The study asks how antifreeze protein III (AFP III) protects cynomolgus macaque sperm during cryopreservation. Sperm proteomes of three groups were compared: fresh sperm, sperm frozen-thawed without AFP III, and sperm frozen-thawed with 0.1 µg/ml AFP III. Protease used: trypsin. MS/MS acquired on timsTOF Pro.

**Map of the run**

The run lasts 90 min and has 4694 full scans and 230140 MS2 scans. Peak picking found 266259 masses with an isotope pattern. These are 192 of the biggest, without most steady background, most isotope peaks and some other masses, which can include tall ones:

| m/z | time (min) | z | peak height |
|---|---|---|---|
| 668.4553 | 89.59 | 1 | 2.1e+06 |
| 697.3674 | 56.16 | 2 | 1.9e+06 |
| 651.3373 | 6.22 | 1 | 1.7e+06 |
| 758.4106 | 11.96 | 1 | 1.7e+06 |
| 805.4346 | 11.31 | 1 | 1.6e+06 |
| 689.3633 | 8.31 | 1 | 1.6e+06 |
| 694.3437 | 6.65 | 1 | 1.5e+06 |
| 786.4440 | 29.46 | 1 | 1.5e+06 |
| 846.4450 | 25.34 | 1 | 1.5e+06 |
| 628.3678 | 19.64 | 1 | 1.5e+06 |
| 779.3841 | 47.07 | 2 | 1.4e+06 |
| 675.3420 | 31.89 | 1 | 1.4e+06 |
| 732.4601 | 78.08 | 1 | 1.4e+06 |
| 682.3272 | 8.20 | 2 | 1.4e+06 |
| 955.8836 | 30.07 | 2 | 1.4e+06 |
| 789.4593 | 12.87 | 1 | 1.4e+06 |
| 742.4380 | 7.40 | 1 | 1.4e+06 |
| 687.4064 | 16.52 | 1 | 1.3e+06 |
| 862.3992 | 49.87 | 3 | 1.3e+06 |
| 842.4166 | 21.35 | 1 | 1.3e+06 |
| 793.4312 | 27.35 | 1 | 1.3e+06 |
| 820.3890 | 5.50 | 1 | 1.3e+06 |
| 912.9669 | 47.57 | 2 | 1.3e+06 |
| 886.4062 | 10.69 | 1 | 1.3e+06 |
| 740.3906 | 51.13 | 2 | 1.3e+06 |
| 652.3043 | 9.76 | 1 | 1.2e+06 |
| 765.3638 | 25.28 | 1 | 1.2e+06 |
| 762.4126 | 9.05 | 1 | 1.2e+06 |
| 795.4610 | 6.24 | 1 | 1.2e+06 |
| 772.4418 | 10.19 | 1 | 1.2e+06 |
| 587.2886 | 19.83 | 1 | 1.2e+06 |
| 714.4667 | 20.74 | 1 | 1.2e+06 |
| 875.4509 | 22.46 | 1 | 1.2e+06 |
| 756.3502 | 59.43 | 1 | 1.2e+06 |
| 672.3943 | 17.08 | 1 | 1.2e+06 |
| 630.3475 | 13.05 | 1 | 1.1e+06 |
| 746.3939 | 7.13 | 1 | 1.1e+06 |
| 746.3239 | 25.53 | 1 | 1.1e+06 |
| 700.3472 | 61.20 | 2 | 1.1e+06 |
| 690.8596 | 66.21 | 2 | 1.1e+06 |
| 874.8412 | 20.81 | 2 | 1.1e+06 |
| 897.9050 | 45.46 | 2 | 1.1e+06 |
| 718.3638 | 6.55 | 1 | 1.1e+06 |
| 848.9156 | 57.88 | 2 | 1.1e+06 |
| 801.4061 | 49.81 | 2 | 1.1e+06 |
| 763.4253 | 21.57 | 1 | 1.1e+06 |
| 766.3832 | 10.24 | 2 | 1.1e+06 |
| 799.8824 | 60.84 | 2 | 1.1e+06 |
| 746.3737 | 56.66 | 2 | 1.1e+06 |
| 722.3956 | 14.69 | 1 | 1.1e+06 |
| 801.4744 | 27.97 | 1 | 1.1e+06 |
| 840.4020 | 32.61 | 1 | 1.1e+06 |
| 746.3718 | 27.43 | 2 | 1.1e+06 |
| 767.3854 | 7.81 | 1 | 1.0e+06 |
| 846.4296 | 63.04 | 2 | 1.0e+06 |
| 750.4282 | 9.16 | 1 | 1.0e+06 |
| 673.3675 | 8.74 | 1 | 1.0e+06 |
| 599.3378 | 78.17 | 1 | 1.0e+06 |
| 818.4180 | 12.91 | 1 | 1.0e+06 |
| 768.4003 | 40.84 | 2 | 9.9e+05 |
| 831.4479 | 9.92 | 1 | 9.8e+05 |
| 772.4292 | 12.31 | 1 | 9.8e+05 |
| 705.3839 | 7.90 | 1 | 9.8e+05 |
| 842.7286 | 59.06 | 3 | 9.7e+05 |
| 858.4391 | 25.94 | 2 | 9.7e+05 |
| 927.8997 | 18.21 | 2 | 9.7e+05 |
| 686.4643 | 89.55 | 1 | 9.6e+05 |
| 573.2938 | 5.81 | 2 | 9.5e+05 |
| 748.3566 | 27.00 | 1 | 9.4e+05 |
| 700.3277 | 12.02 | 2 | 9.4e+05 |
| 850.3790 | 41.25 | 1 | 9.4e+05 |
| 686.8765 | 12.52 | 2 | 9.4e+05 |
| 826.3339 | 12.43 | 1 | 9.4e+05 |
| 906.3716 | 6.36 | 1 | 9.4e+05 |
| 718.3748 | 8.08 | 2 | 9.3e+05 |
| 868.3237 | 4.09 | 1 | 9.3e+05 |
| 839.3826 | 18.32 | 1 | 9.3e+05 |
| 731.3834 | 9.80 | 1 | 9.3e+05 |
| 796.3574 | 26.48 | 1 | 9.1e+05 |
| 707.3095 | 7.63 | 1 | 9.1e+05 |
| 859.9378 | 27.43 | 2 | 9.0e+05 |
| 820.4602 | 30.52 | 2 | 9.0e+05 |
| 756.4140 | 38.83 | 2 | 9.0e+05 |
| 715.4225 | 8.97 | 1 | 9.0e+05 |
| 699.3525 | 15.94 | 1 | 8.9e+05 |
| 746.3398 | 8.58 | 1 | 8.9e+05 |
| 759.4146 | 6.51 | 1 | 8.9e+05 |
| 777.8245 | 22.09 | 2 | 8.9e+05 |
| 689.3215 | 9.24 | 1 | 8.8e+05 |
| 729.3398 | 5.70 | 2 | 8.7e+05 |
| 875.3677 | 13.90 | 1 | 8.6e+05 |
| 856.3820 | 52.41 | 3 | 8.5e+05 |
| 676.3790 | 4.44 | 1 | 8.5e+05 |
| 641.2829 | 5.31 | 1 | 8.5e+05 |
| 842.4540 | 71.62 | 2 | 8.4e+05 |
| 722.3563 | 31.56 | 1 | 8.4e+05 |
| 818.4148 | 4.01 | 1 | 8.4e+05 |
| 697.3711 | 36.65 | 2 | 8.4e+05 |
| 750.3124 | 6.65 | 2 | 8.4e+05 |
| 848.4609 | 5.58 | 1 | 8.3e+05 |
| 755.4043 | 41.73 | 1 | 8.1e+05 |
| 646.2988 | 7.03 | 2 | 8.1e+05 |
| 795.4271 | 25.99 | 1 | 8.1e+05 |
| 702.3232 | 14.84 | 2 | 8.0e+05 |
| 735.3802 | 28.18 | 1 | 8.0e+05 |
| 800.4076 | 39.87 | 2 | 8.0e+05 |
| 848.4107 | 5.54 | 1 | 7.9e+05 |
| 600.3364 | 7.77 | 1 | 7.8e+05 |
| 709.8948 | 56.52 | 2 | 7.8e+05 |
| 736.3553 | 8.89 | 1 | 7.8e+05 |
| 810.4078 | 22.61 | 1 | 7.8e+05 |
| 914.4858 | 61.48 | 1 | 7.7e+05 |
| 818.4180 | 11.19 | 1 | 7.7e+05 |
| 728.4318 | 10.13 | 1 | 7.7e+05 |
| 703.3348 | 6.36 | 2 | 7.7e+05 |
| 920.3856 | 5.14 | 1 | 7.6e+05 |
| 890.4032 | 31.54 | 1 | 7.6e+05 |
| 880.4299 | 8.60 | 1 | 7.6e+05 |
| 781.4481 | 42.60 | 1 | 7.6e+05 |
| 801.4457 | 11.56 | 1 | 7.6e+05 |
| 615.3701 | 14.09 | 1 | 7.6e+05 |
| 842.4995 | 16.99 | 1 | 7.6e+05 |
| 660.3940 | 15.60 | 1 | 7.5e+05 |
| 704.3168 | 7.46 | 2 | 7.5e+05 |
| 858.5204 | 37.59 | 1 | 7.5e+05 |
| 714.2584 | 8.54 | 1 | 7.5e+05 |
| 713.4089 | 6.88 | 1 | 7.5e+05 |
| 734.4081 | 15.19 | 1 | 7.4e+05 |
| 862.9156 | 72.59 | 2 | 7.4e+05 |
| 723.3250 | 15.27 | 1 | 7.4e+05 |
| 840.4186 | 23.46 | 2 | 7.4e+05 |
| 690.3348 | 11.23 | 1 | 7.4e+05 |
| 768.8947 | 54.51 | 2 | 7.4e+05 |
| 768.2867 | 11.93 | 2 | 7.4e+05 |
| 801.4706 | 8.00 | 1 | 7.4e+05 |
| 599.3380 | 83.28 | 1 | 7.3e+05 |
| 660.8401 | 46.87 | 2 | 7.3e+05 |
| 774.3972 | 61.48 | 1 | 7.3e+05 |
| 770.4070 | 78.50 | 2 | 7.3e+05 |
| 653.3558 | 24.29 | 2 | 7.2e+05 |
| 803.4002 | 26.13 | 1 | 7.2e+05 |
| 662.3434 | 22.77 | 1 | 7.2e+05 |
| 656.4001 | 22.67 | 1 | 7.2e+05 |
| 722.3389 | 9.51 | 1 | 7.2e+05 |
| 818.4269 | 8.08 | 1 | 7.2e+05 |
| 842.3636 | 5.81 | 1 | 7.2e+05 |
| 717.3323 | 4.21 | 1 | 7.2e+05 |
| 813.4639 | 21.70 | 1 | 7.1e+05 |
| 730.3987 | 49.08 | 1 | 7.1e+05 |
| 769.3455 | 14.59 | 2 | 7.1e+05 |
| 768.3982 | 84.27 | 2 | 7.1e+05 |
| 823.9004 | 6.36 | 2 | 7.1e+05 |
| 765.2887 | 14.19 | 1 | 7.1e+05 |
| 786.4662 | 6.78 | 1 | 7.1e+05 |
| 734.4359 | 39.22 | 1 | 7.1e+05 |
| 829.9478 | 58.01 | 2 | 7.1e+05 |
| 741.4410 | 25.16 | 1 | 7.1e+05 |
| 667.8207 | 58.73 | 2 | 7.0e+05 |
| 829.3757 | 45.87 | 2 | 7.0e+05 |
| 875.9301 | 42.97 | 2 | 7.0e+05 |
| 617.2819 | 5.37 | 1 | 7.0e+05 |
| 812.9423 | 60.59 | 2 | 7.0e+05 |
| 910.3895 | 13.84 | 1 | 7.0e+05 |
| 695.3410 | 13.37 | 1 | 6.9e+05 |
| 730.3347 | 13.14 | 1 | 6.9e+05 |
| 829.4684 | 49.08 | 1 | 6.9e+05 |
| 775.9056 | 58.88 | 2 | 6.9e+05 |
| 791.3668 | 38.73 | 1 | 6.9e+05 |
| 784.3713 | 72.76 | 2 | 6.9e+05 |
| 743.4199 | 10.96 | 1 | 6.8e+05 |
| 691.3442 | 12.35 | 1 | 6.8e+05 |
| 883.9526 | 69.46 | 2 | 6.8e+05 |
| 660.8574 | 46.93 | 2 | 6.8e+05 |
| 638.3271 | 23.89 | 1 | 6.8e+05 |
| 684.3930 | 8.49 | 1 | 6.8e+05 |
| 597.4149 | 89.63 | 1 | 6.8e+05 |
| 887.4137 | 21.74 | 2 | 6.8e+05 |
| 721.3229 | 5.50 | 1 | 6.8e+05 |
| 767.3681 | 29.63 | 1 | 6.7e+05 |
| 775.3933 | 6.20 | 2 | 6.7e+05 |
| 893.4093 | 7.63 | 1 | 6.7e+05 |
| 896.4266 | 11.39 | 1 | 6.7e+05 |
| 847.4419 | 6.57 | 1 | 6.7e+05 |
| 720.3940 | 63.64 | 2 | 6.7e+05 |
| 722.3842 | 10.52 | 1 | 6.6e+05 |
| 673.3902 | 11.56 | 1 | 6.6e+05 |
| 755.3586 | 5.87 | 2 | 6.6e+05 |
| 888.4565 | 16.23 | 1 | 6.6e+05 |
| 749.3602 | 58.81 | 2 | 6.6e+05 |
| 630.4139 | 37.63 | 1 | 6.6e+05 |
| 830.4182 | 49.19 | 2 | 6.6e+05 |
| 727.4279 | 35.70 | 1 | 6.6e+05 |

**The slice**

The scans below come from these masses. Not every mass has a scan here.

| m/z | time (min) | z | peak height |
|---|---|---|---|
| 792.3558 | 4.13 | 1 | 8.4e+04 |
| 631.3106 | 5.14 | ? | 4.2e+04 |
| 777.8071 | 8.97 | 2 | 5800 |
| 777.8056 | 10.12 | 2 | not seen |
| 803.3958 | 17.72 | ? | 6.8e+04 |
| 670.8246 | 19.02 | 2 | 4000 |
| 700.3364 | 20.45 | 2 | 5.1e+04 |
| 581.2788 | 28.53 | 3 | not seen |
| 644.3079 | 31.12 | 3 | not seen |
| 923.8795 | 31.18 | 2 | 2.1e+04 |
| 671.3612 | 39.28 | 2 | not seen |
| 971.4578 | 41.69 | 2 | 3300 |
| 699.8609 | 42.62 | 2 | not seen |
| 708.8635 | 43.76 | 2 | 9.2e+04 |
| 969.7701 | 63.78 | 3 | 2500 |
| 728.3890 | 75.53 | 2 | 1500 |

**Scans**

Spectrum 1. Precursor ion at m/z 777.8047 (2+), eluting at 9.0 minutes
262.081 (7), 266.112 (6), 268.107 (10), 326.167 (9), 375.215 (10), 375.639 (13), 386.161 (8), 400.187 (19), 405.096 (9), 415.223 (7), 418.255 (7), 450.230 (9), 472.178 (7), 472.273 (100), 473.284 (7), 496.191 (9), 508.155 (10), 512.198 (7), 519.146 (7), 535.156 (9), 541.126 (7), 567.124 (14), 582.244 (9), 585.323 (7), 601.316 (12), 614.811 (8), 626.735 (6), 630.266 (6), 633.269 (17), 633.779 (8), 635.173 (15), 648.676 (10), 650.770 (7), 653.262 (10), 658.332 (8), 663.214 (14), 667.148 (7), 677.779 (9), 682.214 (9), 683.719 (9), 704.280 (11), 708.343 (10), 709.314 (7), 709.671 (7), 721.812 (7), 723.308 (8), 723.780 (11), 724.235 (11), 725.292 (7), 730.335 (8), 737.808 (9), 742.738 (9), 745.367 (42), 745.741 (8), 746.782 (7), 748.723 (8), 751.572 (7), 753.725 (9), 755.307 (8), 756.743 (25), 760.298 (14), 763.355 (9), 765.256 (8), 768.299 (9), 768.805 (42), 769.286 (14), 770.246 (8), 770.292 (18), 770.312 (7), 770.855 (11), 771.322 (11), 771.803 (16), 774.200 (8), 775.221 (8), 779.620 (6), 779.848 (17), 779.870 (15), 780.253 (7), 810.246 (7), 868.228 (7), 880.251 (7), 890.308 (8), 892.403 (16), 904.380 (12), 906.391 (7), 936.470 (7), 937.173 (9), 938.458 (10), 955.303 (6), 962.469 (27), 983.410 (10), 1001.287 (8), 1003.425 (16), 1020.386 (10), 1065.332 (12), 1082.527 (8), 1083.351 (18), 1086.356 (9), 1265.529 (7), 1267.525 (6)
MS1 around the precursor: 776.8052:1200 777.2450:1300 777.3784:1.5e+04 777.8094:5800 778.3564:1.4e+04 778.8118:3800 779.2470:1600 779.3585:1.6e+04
Candidate sequences:
1) C[+57.0215]EMNQM[+15.9949]SGEPLDK: 0.99
What each peak is: 472.273 (y4); 745.367 (y7); 768.805 (precursor-H2O++); 1083.351 (b9); 633.269 (y11++); 892.403 (y8); 1003.425 (y9-NH3); 663.214 (b5); 769.286 (precursor-NH3++); 601.316 (y5); 1065.332 (b9-H2O); 375.215 (y3); 535.156 (b4); 326.167 (int PLD); 890.308 (b8-CH4SO); 658.332 (y6); 810.246 (b6); 880.251 (b7-NH3); 262.081 (a2); 1265.529 (y11)

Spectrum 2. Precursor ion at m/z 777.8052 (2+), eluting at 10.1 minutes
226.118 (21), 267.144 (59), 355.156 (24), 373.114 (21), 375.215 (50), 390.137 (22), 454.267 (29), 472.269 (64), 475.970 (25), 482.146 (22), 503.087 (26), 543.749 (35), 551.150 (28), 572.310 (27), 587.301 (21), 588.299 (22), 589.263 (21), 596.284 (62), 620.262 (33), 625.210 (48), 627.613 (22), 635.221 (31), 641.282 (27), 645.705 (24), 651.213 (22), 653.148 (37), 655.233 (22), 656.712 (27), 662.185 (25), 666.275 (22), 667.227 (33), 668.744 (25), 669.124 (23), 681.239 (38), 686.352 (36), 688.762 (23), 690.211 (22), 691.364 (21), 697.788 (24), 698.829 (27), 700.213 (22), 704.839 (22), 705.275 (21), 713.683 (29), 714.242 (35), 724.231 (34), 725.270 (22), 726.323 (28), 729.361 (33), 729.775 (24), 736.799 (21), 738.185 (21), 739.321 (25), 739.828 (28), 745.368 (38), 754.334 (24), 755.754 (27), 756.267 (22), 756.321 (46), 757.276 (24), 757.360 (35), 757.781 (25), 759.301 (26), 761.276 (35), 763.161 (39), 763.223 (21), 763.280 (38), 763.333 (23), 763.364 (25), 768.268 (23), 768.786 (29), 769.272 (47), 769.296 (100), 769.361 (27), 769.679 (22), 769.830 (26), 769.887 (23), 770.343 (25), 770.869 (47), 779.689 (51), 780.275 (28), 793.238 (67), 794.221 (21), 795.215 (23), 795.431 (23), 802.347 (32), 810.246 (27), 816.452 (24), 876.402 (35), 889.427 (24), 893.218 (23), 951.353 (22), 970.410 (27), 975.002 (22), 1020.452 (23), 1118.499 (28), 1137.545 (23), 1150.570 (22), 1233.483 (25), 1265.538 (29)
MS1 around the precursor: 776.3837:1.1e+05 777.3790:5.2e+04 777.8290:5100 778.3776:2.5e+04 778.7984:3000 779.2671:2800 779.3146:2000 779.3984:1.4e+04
Same precursor as scan 1. A modification may sit on another residue here, which would move the fragments between the two sites. The peaks in common include that scan's b6, y3, y4, y7 and y11.
Candidate sequences:
1) C[+57.0215]EM[+15.9949]NQMSGEPLDK: 0.99
What each peak is: 769.296 (precursor-NH3++); 472.269 (y4); 375.215 (y3); 745.368 (y7); 876.402 (y8); 1265.538 (y11); 551.150 (b4); 1118.499 (y10); 810.246 (b6); 662.185 (b5-NH3); 697.788 (y12++); 373.114 (b3-CH4SO)

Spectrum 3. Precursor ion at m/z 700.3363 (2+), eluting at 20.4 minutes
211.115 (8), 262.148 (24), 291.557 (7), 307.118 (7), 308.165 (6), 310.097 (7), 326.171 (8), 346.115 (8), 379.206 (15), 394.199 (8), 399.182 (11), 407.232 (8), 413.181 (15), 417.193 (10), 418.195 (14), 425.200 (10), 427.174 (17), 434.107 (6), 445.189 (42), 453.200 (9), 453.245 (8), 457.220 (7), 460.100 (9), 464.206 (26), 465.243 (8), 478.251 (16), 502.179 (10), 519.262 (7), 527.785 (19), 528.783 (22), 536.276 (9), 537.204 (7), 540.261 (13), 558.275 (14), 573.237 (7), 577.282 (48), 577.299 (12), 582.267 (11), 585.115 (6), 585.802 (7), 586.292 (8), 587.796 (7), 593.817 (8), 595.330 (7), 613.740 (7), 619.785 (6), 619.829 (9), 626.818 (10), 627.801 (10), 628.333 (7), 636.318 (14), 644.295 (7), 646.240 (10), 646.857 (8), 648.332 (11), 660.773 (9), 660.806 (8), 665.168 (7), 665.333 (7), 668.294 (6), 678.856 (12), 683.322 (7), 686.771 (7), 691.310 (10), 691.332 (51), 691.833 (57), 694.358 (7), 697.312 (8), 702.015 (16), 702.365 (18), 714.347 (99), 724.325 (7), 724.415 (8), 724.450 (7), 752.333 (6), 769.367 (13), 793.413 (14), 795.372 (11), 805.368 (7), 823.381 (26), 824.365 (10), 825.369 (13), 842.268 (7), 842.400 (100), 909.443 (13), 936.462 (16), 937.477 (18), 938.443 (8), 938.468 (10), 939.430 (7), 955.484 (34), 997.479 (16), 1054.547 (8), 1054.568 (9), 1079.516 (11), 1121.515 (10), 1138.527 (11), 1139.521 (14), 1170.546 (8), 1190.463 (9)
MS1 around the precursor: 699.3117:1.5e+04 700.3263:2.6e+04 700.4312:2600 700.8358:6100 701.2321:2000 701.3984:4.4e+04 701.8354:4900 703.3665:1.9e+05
Candidate sequences:
1) ETDVLQHLSDSR: 0.99
What each peak is: 842.400 (y7); 714.347 (y6); 691.833 (precursor-NH3++); 691.332 (precursor-H2O++); 445.189 (b4); 955.484 (y8); 464.206 (y4); 823.381 (b7); 262.148 (y2); 527.785 (y9++); 937.477 (y8-H2O); 427.174 (b4-H2O); 936.462 (b8); 478.251 (y8++); 379.206 (int LQH); 558.275 (b5); 1139.521 (b10 M+1); 825.369 (y7-NH3); 540.261 (b5-H2O); 577.299 (y5); 1138.527 (b10); 626.818 (y11-H2O++); 1121.515 (b10-NH3); 417.193 (a4); 938.468 (y8-NH3); 1054.568 (y9); 346.115 (b3); 697.312 (y6-NH3); 805.368 (b7-H2O); 519.262 (y9-NH3++)

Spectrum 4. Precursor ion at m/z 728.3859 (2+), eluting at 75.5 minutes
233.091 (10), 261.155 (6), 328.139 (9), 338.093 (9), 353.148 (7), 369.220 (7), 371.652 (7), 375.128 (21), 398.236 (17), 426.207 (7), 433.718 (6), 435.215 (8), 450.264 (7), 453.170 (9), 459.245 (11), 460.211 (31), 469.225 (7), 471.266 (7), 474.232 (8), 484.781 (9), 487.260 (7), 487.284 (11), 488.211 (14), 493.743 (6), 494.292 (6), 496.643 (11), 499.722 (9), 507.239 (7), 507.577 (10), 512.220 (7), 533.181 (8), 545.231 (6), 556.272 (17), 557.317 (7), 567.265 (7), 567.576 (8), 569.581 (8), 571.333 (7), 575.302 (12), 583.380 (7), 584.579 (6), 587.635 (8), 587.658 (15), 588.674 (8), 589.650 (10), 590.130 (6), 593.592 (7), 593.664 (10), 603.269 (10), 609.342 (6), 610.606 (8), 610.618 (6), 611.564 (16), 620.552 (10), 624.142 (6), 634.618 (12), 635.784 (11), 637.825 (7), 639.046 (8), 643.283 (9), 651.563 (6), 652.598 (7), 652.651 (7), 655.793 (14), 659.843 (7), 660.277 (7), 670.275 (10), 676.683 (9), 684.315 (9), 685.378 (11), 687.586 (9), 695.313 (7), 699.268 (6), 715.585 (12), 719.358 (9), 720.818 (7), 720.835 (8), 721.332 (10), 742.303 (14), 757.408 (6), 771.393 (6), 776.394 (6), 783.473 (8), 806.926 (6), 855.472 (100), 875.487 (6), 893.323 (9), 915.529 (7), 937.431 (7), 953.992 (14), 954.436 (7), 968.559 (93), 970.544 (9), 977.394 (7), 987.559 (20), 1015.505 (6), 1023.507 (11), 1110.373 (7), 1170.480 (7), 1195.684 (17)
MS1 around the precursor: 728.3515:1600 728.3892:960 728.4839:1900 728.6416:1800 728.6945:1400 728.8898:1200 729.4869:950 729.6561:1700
Candidate sequences:
1) MENILGLNLPWR: 0.99
What each peak is: 855.472 (y7); 968.559 (y8); 375.128 (b3); 398.236 (int NILG); 1195.684 (y10); 488.211 (b4); 685.378 (y5); 233.091 (a2); 484.781 (y8++); 571.333 (y4); 771.393 (b7)

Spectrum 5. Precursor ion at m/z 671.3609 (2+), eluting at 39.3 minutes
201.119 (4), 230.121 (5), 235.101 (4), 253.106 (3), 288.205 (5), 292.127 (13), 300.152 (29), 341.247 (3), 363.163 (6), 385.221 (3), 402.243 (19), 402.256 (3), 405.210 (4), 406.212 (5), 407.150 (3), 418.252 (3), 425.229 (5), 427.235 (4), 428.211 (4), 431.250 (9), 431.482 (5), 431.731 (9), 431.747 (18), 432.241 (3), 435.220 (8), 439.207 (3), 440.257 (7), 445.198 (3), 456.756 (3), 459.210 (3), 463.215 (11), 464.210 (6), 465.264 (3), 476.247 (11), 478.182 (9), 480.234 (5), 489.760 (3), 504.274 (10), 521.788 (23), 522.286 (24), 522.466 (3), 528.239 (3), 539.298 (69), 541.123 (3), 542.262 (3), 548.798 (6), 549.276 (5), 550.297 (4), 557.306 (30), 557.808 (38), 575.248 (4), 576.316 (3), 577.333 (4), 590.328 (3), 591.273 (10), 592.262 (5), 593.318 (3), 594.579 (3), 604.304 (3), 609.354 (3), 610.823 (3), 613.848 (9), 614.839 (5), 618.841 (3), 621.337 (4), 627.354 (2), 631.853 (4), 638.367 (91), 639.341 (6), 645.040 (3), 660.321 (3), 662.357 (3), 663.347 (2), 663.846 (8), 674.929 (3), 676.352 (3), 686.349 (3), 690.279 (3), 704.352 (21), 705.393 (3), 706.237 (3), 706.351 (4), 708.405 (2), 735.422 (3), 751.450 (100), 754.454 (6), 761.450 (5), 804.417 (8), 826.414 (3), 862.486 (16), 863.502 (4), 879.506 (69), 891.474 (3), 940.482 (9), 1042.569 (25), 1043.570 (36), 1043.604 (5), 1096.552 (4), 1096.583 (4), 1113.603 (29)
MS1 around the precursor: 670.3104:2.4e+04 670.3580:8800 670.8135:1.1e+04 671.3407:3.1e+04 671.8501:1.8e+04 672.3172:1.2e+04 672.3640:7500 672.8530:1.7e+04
Candidate sequences:
1) DIAYQLVHNIR: 0.99
What each peak is: 751.450 (y6); 638.367 (y5); 879.506 (y7); 539.298 (y4); 557.808 (y9++ M+1); 557.306 (y9++); 300.152 (b3); 1113.603 (y9); 1042.569 (y8); 522.286 (y8++ M+1); 521.788 (y8++); 704.352 (b6); 402.243 (y3); 431.747 (y7-NH3++); 862.486 (y7-NH3); 292.127 (int YQ); 463.215 (b4); 476.247 (int IAYQ); 591.273 (b5); 504.274 (int YQLV); 613.848 (y10++); 940.482 (b8); 435.220 (a4); 440.257 (y7++); 363.163 (int AYQ); 548.798 (y9-NH3++); 405.210 (int YQL); 1096.583 (y9-NH3); 621.337 (y5-NH3); 201.119 (a2); 686.349 (b6-H2O); 662.357 (precursor-H2O++)

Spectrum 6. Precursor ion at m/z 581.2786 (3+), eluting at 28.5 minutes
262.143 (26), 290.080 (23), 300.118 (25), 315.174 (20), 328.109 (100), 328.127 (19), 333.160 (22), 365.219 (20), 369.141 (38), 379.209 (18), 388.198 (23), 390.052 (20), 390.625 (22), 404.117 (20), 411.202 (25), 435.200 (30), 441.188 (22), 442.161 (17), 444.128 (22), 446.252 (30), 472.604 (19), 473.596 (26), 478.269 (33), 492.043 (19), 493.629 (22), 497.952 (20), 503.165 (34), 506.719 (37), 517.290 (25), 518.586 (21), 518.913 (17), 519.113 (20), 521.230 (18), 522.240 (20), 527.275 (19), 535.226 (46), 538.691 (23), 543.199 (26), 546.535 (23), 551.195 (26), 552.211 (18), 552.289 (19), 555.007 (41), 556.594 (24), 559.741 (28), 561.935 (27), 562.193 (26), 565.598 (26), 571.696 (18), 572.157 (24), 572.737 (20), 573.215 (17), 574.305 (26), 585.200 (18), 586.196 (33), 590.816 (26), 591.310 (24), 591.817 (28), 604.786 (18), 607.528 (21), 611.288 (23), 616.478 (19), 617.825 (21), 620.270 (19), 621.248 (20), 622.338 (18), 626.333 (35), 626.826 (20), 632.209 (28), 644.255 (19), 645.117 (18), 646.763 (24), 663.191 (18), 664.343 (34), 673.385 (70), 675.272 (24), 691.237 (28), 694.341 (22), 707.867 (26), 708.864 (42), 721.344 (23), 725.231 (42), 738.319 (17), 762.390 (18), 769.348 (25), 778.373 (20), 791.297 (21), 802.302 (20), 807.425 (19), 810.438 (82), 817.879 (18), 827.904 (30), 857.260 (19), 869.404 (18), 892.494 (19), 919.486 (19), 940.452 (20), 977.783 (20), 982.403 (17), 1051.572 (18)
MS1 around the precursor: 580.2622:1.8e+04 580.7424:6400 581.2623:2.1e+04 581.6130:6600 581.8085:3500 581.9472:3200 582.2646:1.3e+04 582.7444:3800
Candidate sequences:
1) SE[-18.0106]EYAEQLHVQLADK: 0.35
2) SEE[-18.0106]YAEQLHVQLADK: 0.35
3) S[-18.0106]EEYAEQLHVQLADK: 0.25
What each peak is for the first candidate: 328.109 (b3); 810.438 (y7); 673.385 (y6); 535.226 (b9++); 626.333 (y11++); 446.252 (y4); 827.904 (y14++); 574.305 (y5); 590.816 (y10++); 262.143 (y2); 707.867 (y12++); 517.290 (y9-H2O++); 300.118 (a3); 617.825 (y11-NH3++); 802.302 (b7-NH3); 1051.572 (y9)

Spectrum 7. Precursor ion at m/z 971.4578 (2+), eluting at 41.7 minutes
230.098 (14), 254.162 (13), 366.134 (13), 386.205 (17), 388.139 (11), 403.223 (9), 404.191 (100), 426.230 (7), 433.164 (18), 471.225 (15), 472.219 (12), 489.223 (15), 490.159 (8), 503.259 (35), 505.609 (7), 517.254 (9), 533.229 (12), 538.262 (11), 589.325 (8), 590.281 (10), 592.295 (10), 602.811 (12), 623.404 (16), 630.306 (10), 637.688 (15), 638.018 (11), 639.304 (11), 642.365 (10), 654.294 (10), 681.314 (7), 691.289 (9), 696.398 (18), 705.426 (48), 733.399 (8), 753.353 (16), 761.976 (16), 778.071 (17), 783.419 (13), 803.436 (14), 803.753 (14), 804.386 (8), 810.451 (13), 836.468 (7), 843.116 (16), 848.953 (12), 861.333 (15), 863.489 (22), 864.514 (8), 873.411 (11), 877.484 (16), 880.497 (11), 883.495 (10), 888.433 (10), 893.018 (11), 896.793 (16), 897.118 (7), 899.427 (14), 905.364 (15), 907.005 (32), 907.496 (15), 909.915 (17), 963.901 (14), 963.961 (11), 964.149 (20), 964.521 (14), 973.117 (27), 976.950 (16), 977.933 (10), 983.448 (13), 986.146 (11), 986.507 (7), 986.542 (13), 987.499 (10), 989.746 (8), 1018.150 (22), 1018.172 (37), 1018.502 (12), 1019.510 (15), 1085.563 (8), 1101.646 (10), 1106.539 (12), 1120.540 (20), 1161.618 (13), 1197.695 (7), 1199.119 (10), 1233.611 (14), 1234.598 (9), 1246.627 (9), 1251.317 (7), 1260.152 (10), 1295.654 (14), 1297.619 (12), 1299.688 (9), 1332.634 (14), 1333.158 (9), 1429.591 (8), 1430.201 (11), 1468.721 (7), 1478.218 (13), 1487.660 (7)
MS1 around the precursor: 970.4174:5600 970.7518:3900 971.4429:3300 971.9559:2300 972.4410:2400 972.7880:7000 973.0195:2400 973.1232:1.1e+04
Candidate sequences:
1) GSGSLSGYLSQDTVSVPC[+57.0215]K: 0.65
What each peak is: 404.191 (y3); 503.259 (y4); 1120.540 (y10); 471.225 (b6-H2O); 489.223 (b6); 899.427 (y17++); 1233.611 (y11); 590.281 (y5); 517.254 (y9++); 691.289 (b8-H2O); 804.386 (b9-H2O)

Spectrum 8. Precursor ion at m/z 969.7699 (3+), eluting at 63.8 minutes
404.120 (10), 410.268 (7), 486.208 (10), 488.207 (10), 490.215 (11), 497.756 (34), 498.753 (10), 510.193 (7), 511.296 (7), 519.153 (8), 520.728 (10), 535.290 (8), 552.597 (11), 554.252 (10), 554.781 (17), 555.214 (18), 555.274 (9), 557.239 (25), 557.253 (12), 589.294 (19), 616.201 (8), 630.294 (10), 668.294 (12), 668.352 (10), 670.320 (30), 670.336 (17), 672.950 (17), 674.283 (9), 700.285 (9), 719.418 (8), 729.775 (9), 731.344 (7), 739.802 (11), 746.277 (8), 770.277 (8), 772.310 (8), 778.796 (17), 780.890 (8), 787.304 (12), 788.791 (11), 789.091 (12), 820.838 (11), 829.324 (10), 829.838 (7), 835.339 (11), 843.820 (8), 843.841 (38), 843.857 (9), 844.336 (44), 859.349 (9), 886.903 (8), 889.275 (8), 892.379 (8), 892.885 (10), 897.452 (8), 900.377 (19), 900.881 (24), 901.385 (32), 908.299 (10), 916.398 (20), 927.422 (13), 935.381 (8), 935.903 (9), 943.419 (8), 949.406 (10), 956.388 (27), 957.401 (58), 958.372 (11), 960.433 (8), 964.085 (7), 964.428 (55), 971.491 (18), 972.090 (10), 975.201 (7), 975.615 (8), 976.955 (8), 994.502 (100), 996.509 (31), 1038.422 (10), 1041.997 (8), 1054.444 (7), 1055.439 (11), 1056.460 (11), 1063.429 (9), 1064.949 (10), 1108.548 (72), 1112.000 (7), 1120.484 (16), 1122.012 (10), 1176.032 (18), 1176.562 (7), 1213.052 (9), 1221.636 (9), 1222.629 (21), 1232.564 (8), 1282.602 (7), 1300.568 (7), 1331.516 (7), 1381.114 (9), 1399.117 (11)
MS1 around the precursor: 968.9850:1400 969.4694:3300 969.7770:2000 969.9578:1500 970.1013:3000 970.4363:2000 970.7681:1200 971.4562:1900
Candidate sequences:
1) SHSENLC[+57.0215]QVDC[+57.0215]QDLLNPNLLAGIHC[+57.0215]: 0.99
What each peak is: 994.502 (y9); 1108.548 (y10); 957.401 (b16++); 844.336 (b14++ M+1); 843.841 (b14++); 497.756 (y9++); 901.385 (b15++ M+2); 956.388 (b8); 900.881 (b15++ M+1); 900.377 (b15++); 1176.032 (b20++); 555.214 (b5); 670.336 (y6); 554.781 (y10++); 778.796 (b13-NH3++); 668.294 (b6); 557.253 (y5); 787.304 (b13++); 1055.439 (b9); 835.339 (b14-NH3++); 486.208 (y4); 1038.422 (b9-NH3); 404.120 (int DC[+57.0215]Q); 729.775 (b12++); 1221.636 (y11); 897.452 (y8); 780.890 (y14-NH3++); 964.085 (precursor-NH3+++); 1112.000 (y19-NH3++); 1054.444 (b18-NH3++)

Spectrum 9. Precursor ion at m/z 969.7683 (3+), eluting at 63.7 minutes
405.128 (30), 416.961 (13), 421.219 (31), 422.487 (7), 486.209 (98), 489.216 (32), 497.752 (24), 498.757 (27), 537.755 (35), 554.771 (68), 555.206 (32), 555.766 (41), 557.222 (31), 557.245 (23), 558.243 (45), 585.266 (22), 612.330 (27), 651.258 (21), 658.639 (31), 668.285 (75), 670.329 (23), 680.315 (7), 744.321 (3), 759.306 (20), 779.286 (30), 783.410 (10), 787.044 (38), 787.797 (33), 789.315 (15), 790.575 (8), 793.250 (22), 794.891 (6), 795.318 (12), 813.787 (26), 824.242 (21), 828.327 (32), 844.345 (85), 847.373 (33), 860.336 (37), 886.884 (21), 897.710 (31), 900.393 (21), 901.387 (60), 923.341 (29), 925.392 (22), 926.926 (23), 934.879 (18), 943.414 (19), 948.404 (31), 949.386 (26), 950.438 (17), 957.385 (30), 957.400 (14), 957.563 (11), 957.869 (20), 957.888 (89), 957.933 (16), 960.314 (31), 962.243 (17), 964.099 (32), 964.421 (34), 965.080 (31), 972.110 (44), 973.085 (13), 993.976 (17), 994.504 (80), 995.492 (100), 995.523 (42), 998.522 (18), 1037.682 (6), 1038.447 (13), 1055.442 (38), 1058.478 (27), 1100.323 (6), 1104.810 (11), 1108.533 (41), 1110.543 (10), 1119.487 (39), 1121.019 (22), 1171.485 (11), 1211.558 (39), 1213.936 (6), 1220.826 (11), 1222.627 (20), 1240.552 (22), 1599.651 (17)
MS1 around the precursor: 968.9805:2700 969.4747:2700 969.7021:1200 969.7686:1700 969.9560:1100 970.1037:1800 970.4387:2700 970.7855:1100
The same precursor as scan 8 and at about the same time. Recurring here: that scan's b16++, y4, y5, y6, y9, y9++, y10 and y10++.
Candidate sequences:
1) SHSENLC[+57.0215]QVDC[+57.0215]QDLLNPNLLAGIHC[+57.0215]: 0.90
What each peak is: 486.209 (y4); 994.504 (y9); 668.285 (b6); 554.771 (y10++); 1108.533 (y10); 1119.487 (b19++); 1211.558 (b21++); 1055.442 (b9); 964.099 (precursor-NH3+++); 555.206 (b5); 828.327 (b7); 948.404 (b16-H2O++); 497.752 (y9++); 557.245 (y5); 926.926 (y16++); 670.329 (y6); 651.258 (b6-NH3); 900.393 (b15++); 957.400 (b16++); 783.410 (y7)

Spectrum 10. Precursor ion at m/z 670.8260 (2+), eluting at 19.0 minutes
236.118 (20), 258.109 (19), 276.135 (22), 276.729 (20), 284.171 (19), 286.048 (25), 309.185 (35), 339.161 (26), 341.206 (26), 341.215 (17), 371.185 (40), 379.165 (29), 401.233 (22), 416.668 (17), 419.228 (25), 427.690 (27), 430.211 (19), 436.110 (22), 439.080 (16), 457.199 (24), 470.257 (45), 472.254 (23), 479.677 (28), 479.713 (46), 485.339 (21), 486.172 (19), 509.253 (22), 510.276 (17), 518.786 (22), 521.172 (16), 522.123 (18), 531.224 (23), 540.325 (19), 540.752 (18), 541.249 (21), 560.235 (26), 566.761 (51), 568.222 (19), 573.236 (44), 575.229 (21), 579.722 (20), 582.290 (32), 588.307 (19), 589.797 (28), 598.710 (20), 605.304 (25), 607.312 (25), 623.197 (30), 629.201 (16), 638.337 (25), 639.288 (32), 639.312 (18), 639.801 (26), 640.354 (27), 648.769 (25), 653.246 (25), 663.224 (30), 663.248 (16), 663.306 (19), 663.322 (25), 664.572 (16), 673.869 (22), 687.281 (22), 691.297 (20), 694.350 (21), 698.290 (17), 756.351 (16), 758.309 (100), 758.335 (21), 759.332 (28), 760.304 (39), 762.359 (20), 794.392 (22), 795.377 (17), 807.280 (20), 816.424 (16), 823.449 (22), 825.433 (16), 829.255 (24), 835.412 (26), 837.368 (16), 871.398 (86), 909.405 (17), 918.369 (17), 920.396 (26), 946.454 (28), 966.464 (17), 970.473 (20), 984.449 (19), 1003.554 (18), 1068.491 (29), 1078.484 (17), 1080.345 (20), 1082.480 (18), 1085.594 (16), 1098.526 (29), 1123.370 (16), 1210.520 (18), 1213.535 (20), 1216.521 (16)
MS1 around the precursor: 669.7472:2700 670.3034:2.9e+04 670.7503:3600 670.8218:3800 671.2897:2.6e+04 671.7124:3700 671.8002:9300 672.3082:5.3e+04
Candidate sequences:
1) IEQVIANC[+57.0215]EHK: 0.90
What each peak is: 871.398 (y7); 470.257 (b4); 573.236 (y4); 371.185 (b3); 1098.526 (y9); 427.690 (y7-NH3++); 687.281 (y5); 758.335 (y6); 541.249 (y9-NH3++); 970.473 (y8); 284.171 (y2); 1210.520 (y10-NH3); 540.752 (y9-H2O++)

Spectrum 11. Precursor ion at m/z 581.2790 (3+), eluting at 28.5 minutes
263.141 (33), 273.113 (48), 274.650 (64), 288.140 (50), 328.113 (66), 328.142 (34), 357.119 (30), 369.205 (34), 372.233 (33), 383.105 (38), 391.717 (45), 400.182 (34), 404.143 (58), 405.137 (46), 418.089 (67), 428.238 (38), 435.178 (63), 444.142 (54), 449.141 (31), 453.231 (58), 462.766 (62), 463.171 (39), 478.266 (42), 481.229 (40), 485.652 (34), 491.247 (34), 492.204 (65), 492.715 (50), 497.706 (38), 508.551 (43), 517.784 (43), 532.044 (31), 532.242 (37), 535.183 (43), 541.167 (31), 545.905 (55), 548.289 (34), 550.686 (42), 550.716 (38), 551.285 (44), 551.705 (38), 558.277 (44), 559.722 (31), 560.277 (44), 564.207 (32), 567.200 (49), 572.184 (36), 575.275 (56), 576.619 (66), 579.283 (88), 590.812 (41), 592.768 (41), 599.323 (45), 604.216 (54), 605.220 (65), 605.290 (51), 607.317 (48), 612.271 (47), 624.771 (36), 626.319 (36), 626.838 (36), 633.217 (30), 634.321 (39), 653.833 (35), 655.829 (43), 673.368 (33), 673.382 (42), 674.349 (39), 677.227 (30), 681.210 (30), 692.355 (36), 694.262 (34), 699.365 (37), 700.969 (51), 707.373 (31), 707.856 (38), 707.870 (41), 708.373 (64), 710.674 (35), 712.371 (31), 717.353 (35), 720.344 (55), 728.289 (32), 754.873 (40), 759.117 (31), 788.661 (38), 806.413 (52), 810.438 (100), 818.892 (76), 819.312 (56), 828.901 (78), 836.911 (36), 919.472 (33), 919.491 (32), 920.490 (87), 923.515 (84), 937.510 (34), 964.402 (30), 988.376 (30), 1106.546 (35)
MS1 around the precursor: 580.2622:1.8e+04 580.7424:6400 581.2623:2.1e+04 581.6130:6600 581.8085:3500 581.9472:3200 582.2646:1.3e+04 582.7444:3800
Candidate sequences:
1) S[-18.0106]EEYAEQLHVQLADK: 0.15
2) SE[-18.0106]EYAEQLHVQLADK: 0.05
3) SEE[-18.0106]YAEQLHVQLADK: 0.05
What each peak is for the first candidate: 810.438 (y7); 923.515 (y8); 328.113 (b3); 708.373 (y12++ M+1); 575.275 (precursor-H2O+++); 819.312 (b7); 558.277 (y14+++); 517.784 (y9-NH3++); 673.382 (y6); 707.870 (y12++); 590.812 (y10++); 699.365 (y12-NH3++); 836.911 (y14++)

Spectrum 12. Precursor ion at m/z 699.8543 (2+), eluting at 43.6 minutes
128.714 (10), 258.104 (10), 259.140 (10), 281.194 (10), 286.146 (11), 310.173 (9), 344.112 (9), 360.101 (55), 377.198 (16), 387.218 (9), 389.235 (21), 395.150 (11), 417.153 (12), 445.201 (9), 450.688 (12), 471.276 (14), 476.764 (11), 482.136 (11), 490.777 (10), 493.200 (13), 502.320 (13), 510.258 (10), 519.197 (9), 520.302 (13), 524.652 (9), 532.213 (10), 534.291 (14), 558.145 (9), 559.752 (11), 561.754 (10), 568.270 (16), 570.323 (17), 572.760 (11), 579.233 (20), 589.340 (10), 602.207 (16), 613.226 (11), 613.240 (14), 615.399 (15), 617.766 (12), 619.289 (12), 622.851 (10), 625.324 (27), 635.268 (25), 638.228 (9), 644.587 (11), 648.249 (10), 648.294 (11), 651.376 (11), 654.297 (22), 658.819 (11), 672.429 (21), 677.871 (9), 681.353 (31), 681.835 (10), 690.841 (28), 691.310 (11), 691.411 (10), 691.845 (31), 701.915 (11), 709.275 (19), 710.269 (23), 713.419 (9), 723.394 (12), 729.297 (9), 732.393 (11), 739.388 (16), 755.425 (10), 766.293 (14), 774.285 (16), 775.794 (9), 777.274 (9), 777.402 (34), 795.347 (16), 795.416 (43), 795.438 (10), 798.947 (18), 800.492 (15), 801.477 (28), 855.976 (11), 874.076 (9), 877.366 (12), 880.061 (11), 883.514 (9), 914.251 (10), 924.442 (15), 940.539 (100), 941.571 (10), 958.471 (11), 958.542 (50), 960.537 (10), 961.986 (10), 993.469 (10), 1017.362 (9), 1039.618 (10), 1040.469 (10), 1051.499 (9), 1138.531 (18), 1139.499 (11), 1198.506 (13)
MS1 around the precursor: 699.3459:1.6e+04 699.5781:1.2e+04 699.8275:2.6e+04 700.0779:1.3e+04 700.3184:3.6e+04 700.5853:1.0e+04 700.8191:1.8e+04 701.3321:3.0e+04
Candidate sequences:
1) EDDVGT[-18.0106]GAGLLEIK: 0.90
What each peak is: 940.539 (y10); 360.101 (b3); 690.841 (precursor-H2O++); 672.429 (y6); 389.235 (y3); 709.275 (b8-H2O); 800.492 (y8); 615.399 (y5); 766.293 (b9-H2O); 520.302 (y11++); 502.320 (y4); 1139.499 (b12); 1039.618 (y11); 638.228 (b7-H2O); 883.514 (y9)

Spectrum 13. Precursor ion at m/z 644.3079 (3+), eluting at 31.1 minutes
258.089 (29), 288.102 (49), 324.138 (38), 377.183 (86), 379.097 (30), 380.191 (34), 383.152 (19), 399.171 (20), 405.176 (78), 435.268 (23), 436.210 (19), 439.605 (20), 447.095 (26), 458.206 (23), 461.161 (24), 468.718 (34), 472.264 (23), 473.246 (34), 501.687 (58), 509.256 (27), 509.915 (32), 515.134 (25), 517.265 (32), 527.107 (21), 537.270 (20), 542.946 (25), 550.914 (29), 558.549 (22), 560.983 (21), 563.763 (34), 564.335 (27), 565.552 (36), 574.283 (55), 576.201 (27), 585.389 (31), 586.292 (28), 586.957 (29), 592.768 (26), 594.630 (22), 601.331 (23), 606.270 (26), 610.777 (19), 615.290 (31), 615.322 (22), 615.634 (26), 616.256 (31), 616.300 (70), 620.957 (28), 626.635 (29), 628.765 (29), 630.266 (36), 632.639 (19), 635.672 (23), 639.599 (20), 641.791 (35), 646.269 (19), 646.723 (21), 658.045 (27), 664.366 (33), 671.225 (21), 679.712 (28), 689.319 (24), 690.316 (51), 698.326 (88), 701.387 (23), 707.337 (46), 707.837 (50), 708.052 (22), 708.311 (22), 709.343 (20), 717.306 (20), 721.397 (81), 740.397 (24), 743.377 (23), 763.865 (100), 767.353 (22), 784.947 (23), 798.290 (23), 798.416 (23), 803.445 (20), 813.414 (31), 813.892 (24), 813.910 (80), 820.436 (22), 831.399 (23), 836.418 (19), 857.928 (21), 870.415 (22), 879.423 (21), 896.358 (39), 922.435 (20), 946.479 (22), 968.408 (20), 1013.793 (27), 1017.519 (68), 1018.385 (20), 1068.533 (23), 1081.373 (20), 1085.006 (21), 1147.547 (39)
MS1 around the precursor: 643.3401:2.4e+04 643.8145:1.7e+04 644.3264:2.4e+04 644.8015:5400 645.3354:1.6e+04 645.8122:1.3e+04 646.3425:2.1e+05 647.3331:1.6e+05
Candidate sequences:
1) SSMVIEHMASHGTQFLR: 0.99
What each peak is: 763.865 (y13++); 698.326 (y12-H2O++); 377.183 (a4); 721.397 (y6); 405.176 (b4); 574.283 (y10++); 707.837 (y12++ M+1); 288.102 (b3-H2O); 707.337 (y12++); 1147.547 (y10); 473.246 (y8++); 664.366 (y5); 813.414 (y14++); 458.206 (b8++); 435.268 (y3); 870.415 (y15-NH3++); 922.435 (y16++); 968.408 (b9-H2O)

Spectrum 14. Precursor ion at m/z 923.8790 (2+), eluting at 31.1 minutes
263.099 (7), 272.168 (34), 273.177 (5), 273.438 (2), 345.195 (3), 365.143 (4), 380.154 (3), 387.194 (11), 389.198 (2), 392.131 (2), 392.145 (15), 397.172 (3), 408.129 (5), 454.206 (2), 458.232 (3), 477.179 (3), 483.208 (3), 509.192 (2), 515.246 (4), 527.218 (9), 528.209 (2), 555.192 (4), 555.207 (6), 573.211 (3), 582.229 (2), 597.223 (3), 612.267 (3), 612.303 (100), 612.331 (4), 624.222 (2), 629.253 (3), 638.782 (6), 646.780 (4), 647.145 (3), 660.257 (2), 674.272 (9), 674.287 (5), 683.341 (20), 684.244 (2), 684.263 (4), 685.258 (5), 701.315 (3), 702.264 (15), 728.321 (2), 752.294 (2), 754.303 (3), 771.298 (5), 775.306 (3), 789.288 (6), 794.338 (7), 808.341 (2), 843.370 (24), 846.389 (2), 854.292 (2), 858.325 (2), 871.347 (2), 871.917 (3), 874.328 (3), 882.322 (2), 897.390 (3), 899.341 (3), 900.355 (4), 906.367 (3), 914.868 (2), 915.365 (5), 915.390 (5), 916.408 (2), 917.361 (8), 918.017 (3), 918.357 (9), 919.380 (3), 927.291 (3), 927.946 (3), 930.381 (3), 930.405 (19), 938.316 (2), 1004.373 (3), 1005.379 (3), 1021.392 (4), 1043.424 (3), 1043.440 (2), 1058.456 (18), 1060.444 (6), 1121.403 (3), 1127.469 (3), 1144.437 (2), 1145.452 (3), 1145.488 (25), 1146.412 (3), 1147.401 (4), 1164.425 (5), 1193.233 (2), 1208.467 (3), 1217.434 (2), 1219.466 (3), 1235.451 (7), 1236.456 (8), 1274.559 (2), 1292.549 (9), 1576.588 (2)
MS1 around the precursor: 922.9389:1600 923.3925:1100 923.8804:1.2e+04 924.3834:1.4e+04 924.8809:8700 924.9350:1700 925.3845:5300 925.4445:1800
Candidate sequences:
1) FDEYFSQSC[+57.0215]APGADPR: 0.99
What each peak is: 612.303 (y6); 272.168 (y2); 1145.488 (y11); 843.370 (y8); 683.341 (y7); 930.405 (y9); 1058.456 (y10); 702.264 (b5); 392.145 (b3); 387.194 (y3); 918.357 (b7 M+1); 1292.549 (y12); 674.272 (a5); 917.361 (b7); 1236.456 (b10 M+1); 263.099 (b2); 1235.451 (b10); 555.207 (b4); 771.298 (b6-H2O); 915.365 (precursor-NH3++); 1164.425 (b9); 684.263 (b5-H2O); 1147.401 (b9-NH3); 515.246 (y5); 646.780 (y12++); 458.232 (y4); 899.341 (b7-H2O); 1127.469 (y11-H2O); 1146.412 (b9-H2O); 1217.434 (b10-H2O); 728.321 (y13++); 914.868 (precursor-H2O++); 1274.559 (y12-H2O)

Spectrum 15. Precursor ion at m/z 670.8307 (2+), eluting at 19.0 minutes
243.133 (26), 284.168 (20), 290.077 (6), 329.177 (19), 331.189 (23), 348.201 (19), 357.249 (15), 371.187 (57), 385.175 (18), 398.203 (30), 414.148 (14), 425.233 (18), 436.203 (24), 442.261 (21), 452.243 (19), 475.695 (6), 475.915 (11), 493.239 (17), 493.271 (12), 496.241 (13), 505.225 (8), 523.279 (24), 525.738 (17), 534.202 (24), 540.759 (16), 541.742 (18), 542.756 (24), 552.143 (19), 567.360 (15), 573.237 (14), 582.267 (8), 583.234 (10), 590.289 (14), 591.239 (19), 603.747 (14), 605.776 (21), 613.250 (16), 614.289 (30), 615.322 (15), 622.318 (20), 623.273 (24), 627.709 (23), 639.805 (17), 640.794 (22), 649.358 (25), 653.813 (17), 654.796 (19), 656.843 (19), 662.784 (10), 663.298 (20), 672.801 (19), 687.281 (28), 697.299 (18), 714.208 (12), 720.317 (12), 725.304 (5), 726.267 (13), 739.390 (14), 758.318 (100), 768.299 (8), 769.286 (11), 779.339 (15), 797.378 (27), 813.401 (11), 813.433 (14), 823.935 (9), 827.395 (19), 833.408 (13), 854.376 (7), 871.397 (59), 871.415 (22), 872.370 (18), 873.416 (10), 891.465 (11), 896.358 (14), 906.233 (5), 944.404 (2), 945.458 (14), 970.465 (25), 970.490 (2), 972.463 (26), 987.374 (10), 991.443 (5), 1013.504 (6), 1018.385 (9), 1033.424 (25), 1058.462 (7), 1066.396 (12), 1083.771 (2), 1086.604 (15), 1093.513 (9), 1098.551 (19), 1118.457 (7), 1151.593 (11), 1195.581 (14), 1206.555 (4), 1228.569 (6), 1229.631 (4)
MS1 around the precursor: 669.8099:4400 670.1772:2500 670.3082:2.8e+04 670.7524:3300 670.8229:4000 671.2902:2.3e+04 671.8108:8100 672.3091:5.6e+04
Same precursor as scan 10 and at about the same time. Shared peaks include scan 10's b3, y2, y4, y5, y6, y7 and y8.
Candidate sequences:
1) IEQVIANC[+57.0215]EHK: 0.99
What each peak is: 758.318 (y6); 371.187 (b3); 614.289 (y10++); 687.281 (y5); 243.133 (b2); 436.203 (y7++); 871.415 (y7); 605.776 (y10-NH3++); 284.168 (y2); 452.243 (b4-H2O); 1098.551 (y9); 540.759 (y9-H2O++); 573.237 (y4); 854.376 (y7-NH3); 970.490 (y8)

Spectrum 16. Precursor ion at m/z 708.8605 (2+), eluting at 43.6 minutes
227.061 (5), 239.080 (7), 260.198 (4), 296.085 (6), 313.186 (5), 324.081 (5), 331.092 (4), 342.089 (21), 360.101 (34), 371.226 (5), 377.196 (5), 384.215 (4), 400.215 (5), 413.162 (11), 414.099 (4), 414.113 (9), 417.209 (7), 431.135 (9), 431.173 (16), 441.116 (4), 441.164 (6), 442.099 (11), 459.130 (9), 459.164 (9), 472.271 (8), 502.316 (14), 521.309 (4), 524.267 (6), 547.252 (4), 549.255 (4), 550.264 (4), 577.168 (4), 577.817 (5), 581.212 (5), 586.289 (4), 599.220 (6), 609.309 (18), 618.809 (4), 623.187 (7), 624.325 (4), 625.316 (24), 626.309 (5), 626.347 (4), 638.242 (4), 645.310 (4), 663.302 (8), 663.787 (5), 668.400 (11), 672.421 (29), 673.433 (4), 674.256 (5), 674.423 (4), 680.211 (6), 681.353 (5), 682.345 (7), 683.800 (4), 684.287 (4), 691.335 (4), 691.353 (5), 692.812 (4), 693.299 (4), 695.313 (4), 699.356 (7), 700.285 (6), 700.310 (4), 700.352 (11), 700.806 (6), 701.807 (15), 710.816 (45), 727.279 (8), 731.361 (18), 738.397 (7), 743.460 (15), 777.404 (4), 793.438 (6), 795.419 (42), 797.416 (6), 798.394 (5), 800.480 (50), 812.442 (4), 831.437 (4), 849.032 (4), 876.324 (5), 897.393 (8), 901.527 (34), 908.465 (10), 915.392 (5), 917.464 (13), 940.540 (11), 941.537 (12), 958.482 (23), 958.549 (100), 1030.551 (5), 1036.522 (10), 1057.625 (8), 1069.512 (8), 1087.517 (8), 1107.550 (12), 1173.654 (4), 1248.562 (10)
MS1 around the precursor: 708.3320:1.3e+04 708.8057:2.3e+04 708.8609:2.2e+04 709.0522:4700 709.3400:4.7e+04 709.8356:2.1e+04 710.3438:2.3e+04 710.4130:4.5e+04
Relative to scan 12, the neutral mass is about 18.01 Da heavier. Shared peaks include that scan's b3, y4, y6 and y8. Shifted by that mass: that scan's y9 to 901.527, y10 to 958.549, y11 to 1057.625.
Candidate sequences:
1) EDDVGTGAGLLEIK: 0.99
What each peak is: 958.549 (y10); 800.480 (y8); 360.101 (b3); 901.527 (y9); 672.421 (y6); 342.089 (b3-H2O); 431.173 (a4); 743.460 (y7); 502.316 (y4); 941.537 (y10-NH3); 940.540 (y10-H2O); 700.352 (precursor-NH3++); 459.164 (b4); 727.279 (b8-H2O); 1057.625 (y11); 897.393 (b10-H2O); 441.164 (b4-H2O); 599.220 (b6-H2O); 915.392 (b10); 371.226 (y3-H2O); 674.256 (b7); 227.061 (b2-H2O); 577.817 (y12-H2O++); 260.198 (y2)

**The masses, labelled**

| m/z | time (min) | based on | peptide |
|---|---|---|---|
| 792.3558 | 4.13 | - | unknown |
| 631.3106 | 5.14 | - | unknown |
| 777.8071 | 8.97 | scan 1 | C[+57.0215]EMNQM[+15.9949]SGEPLDK |
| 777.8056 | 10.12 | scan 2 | C[+57.0215]EM[+15.9949]NQMSGEPLDK |
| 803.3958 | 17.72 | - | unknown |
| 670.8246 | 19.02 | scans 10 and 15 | IEQVIANC[+57.0215]EHK |
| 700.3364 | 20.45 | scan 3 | ETDVLQHLSDSR |
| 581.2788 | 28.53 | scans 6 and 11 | SE[-18.0106]EYAEQLHVQLADK (site uncertain) |
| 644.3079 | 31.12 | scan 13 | SSMVIEHMASHGTQFLR |
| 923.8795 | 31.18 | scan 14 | FDEYFSQSC[+57.0215]APGADPR |
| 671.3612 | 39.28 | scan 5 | DIAYQLVHNIR |
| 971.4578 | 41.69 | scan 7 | GSGSLSGYLSQDTVSVPC[+57.0215]K (uncertain) |
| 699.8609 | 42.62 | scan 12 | EDDVGT[-18.0106]GAGLLEIK |
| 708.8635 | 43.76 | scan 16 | EDDVGTGAGLLEIK |
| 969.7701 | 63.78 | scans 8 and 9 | SHSENLC[+57.0215]QVDC[+57.0215]QDLLNPNLLAGIHC[+57.0215] |
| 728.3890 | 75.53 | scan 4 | MENILGLNLPWR |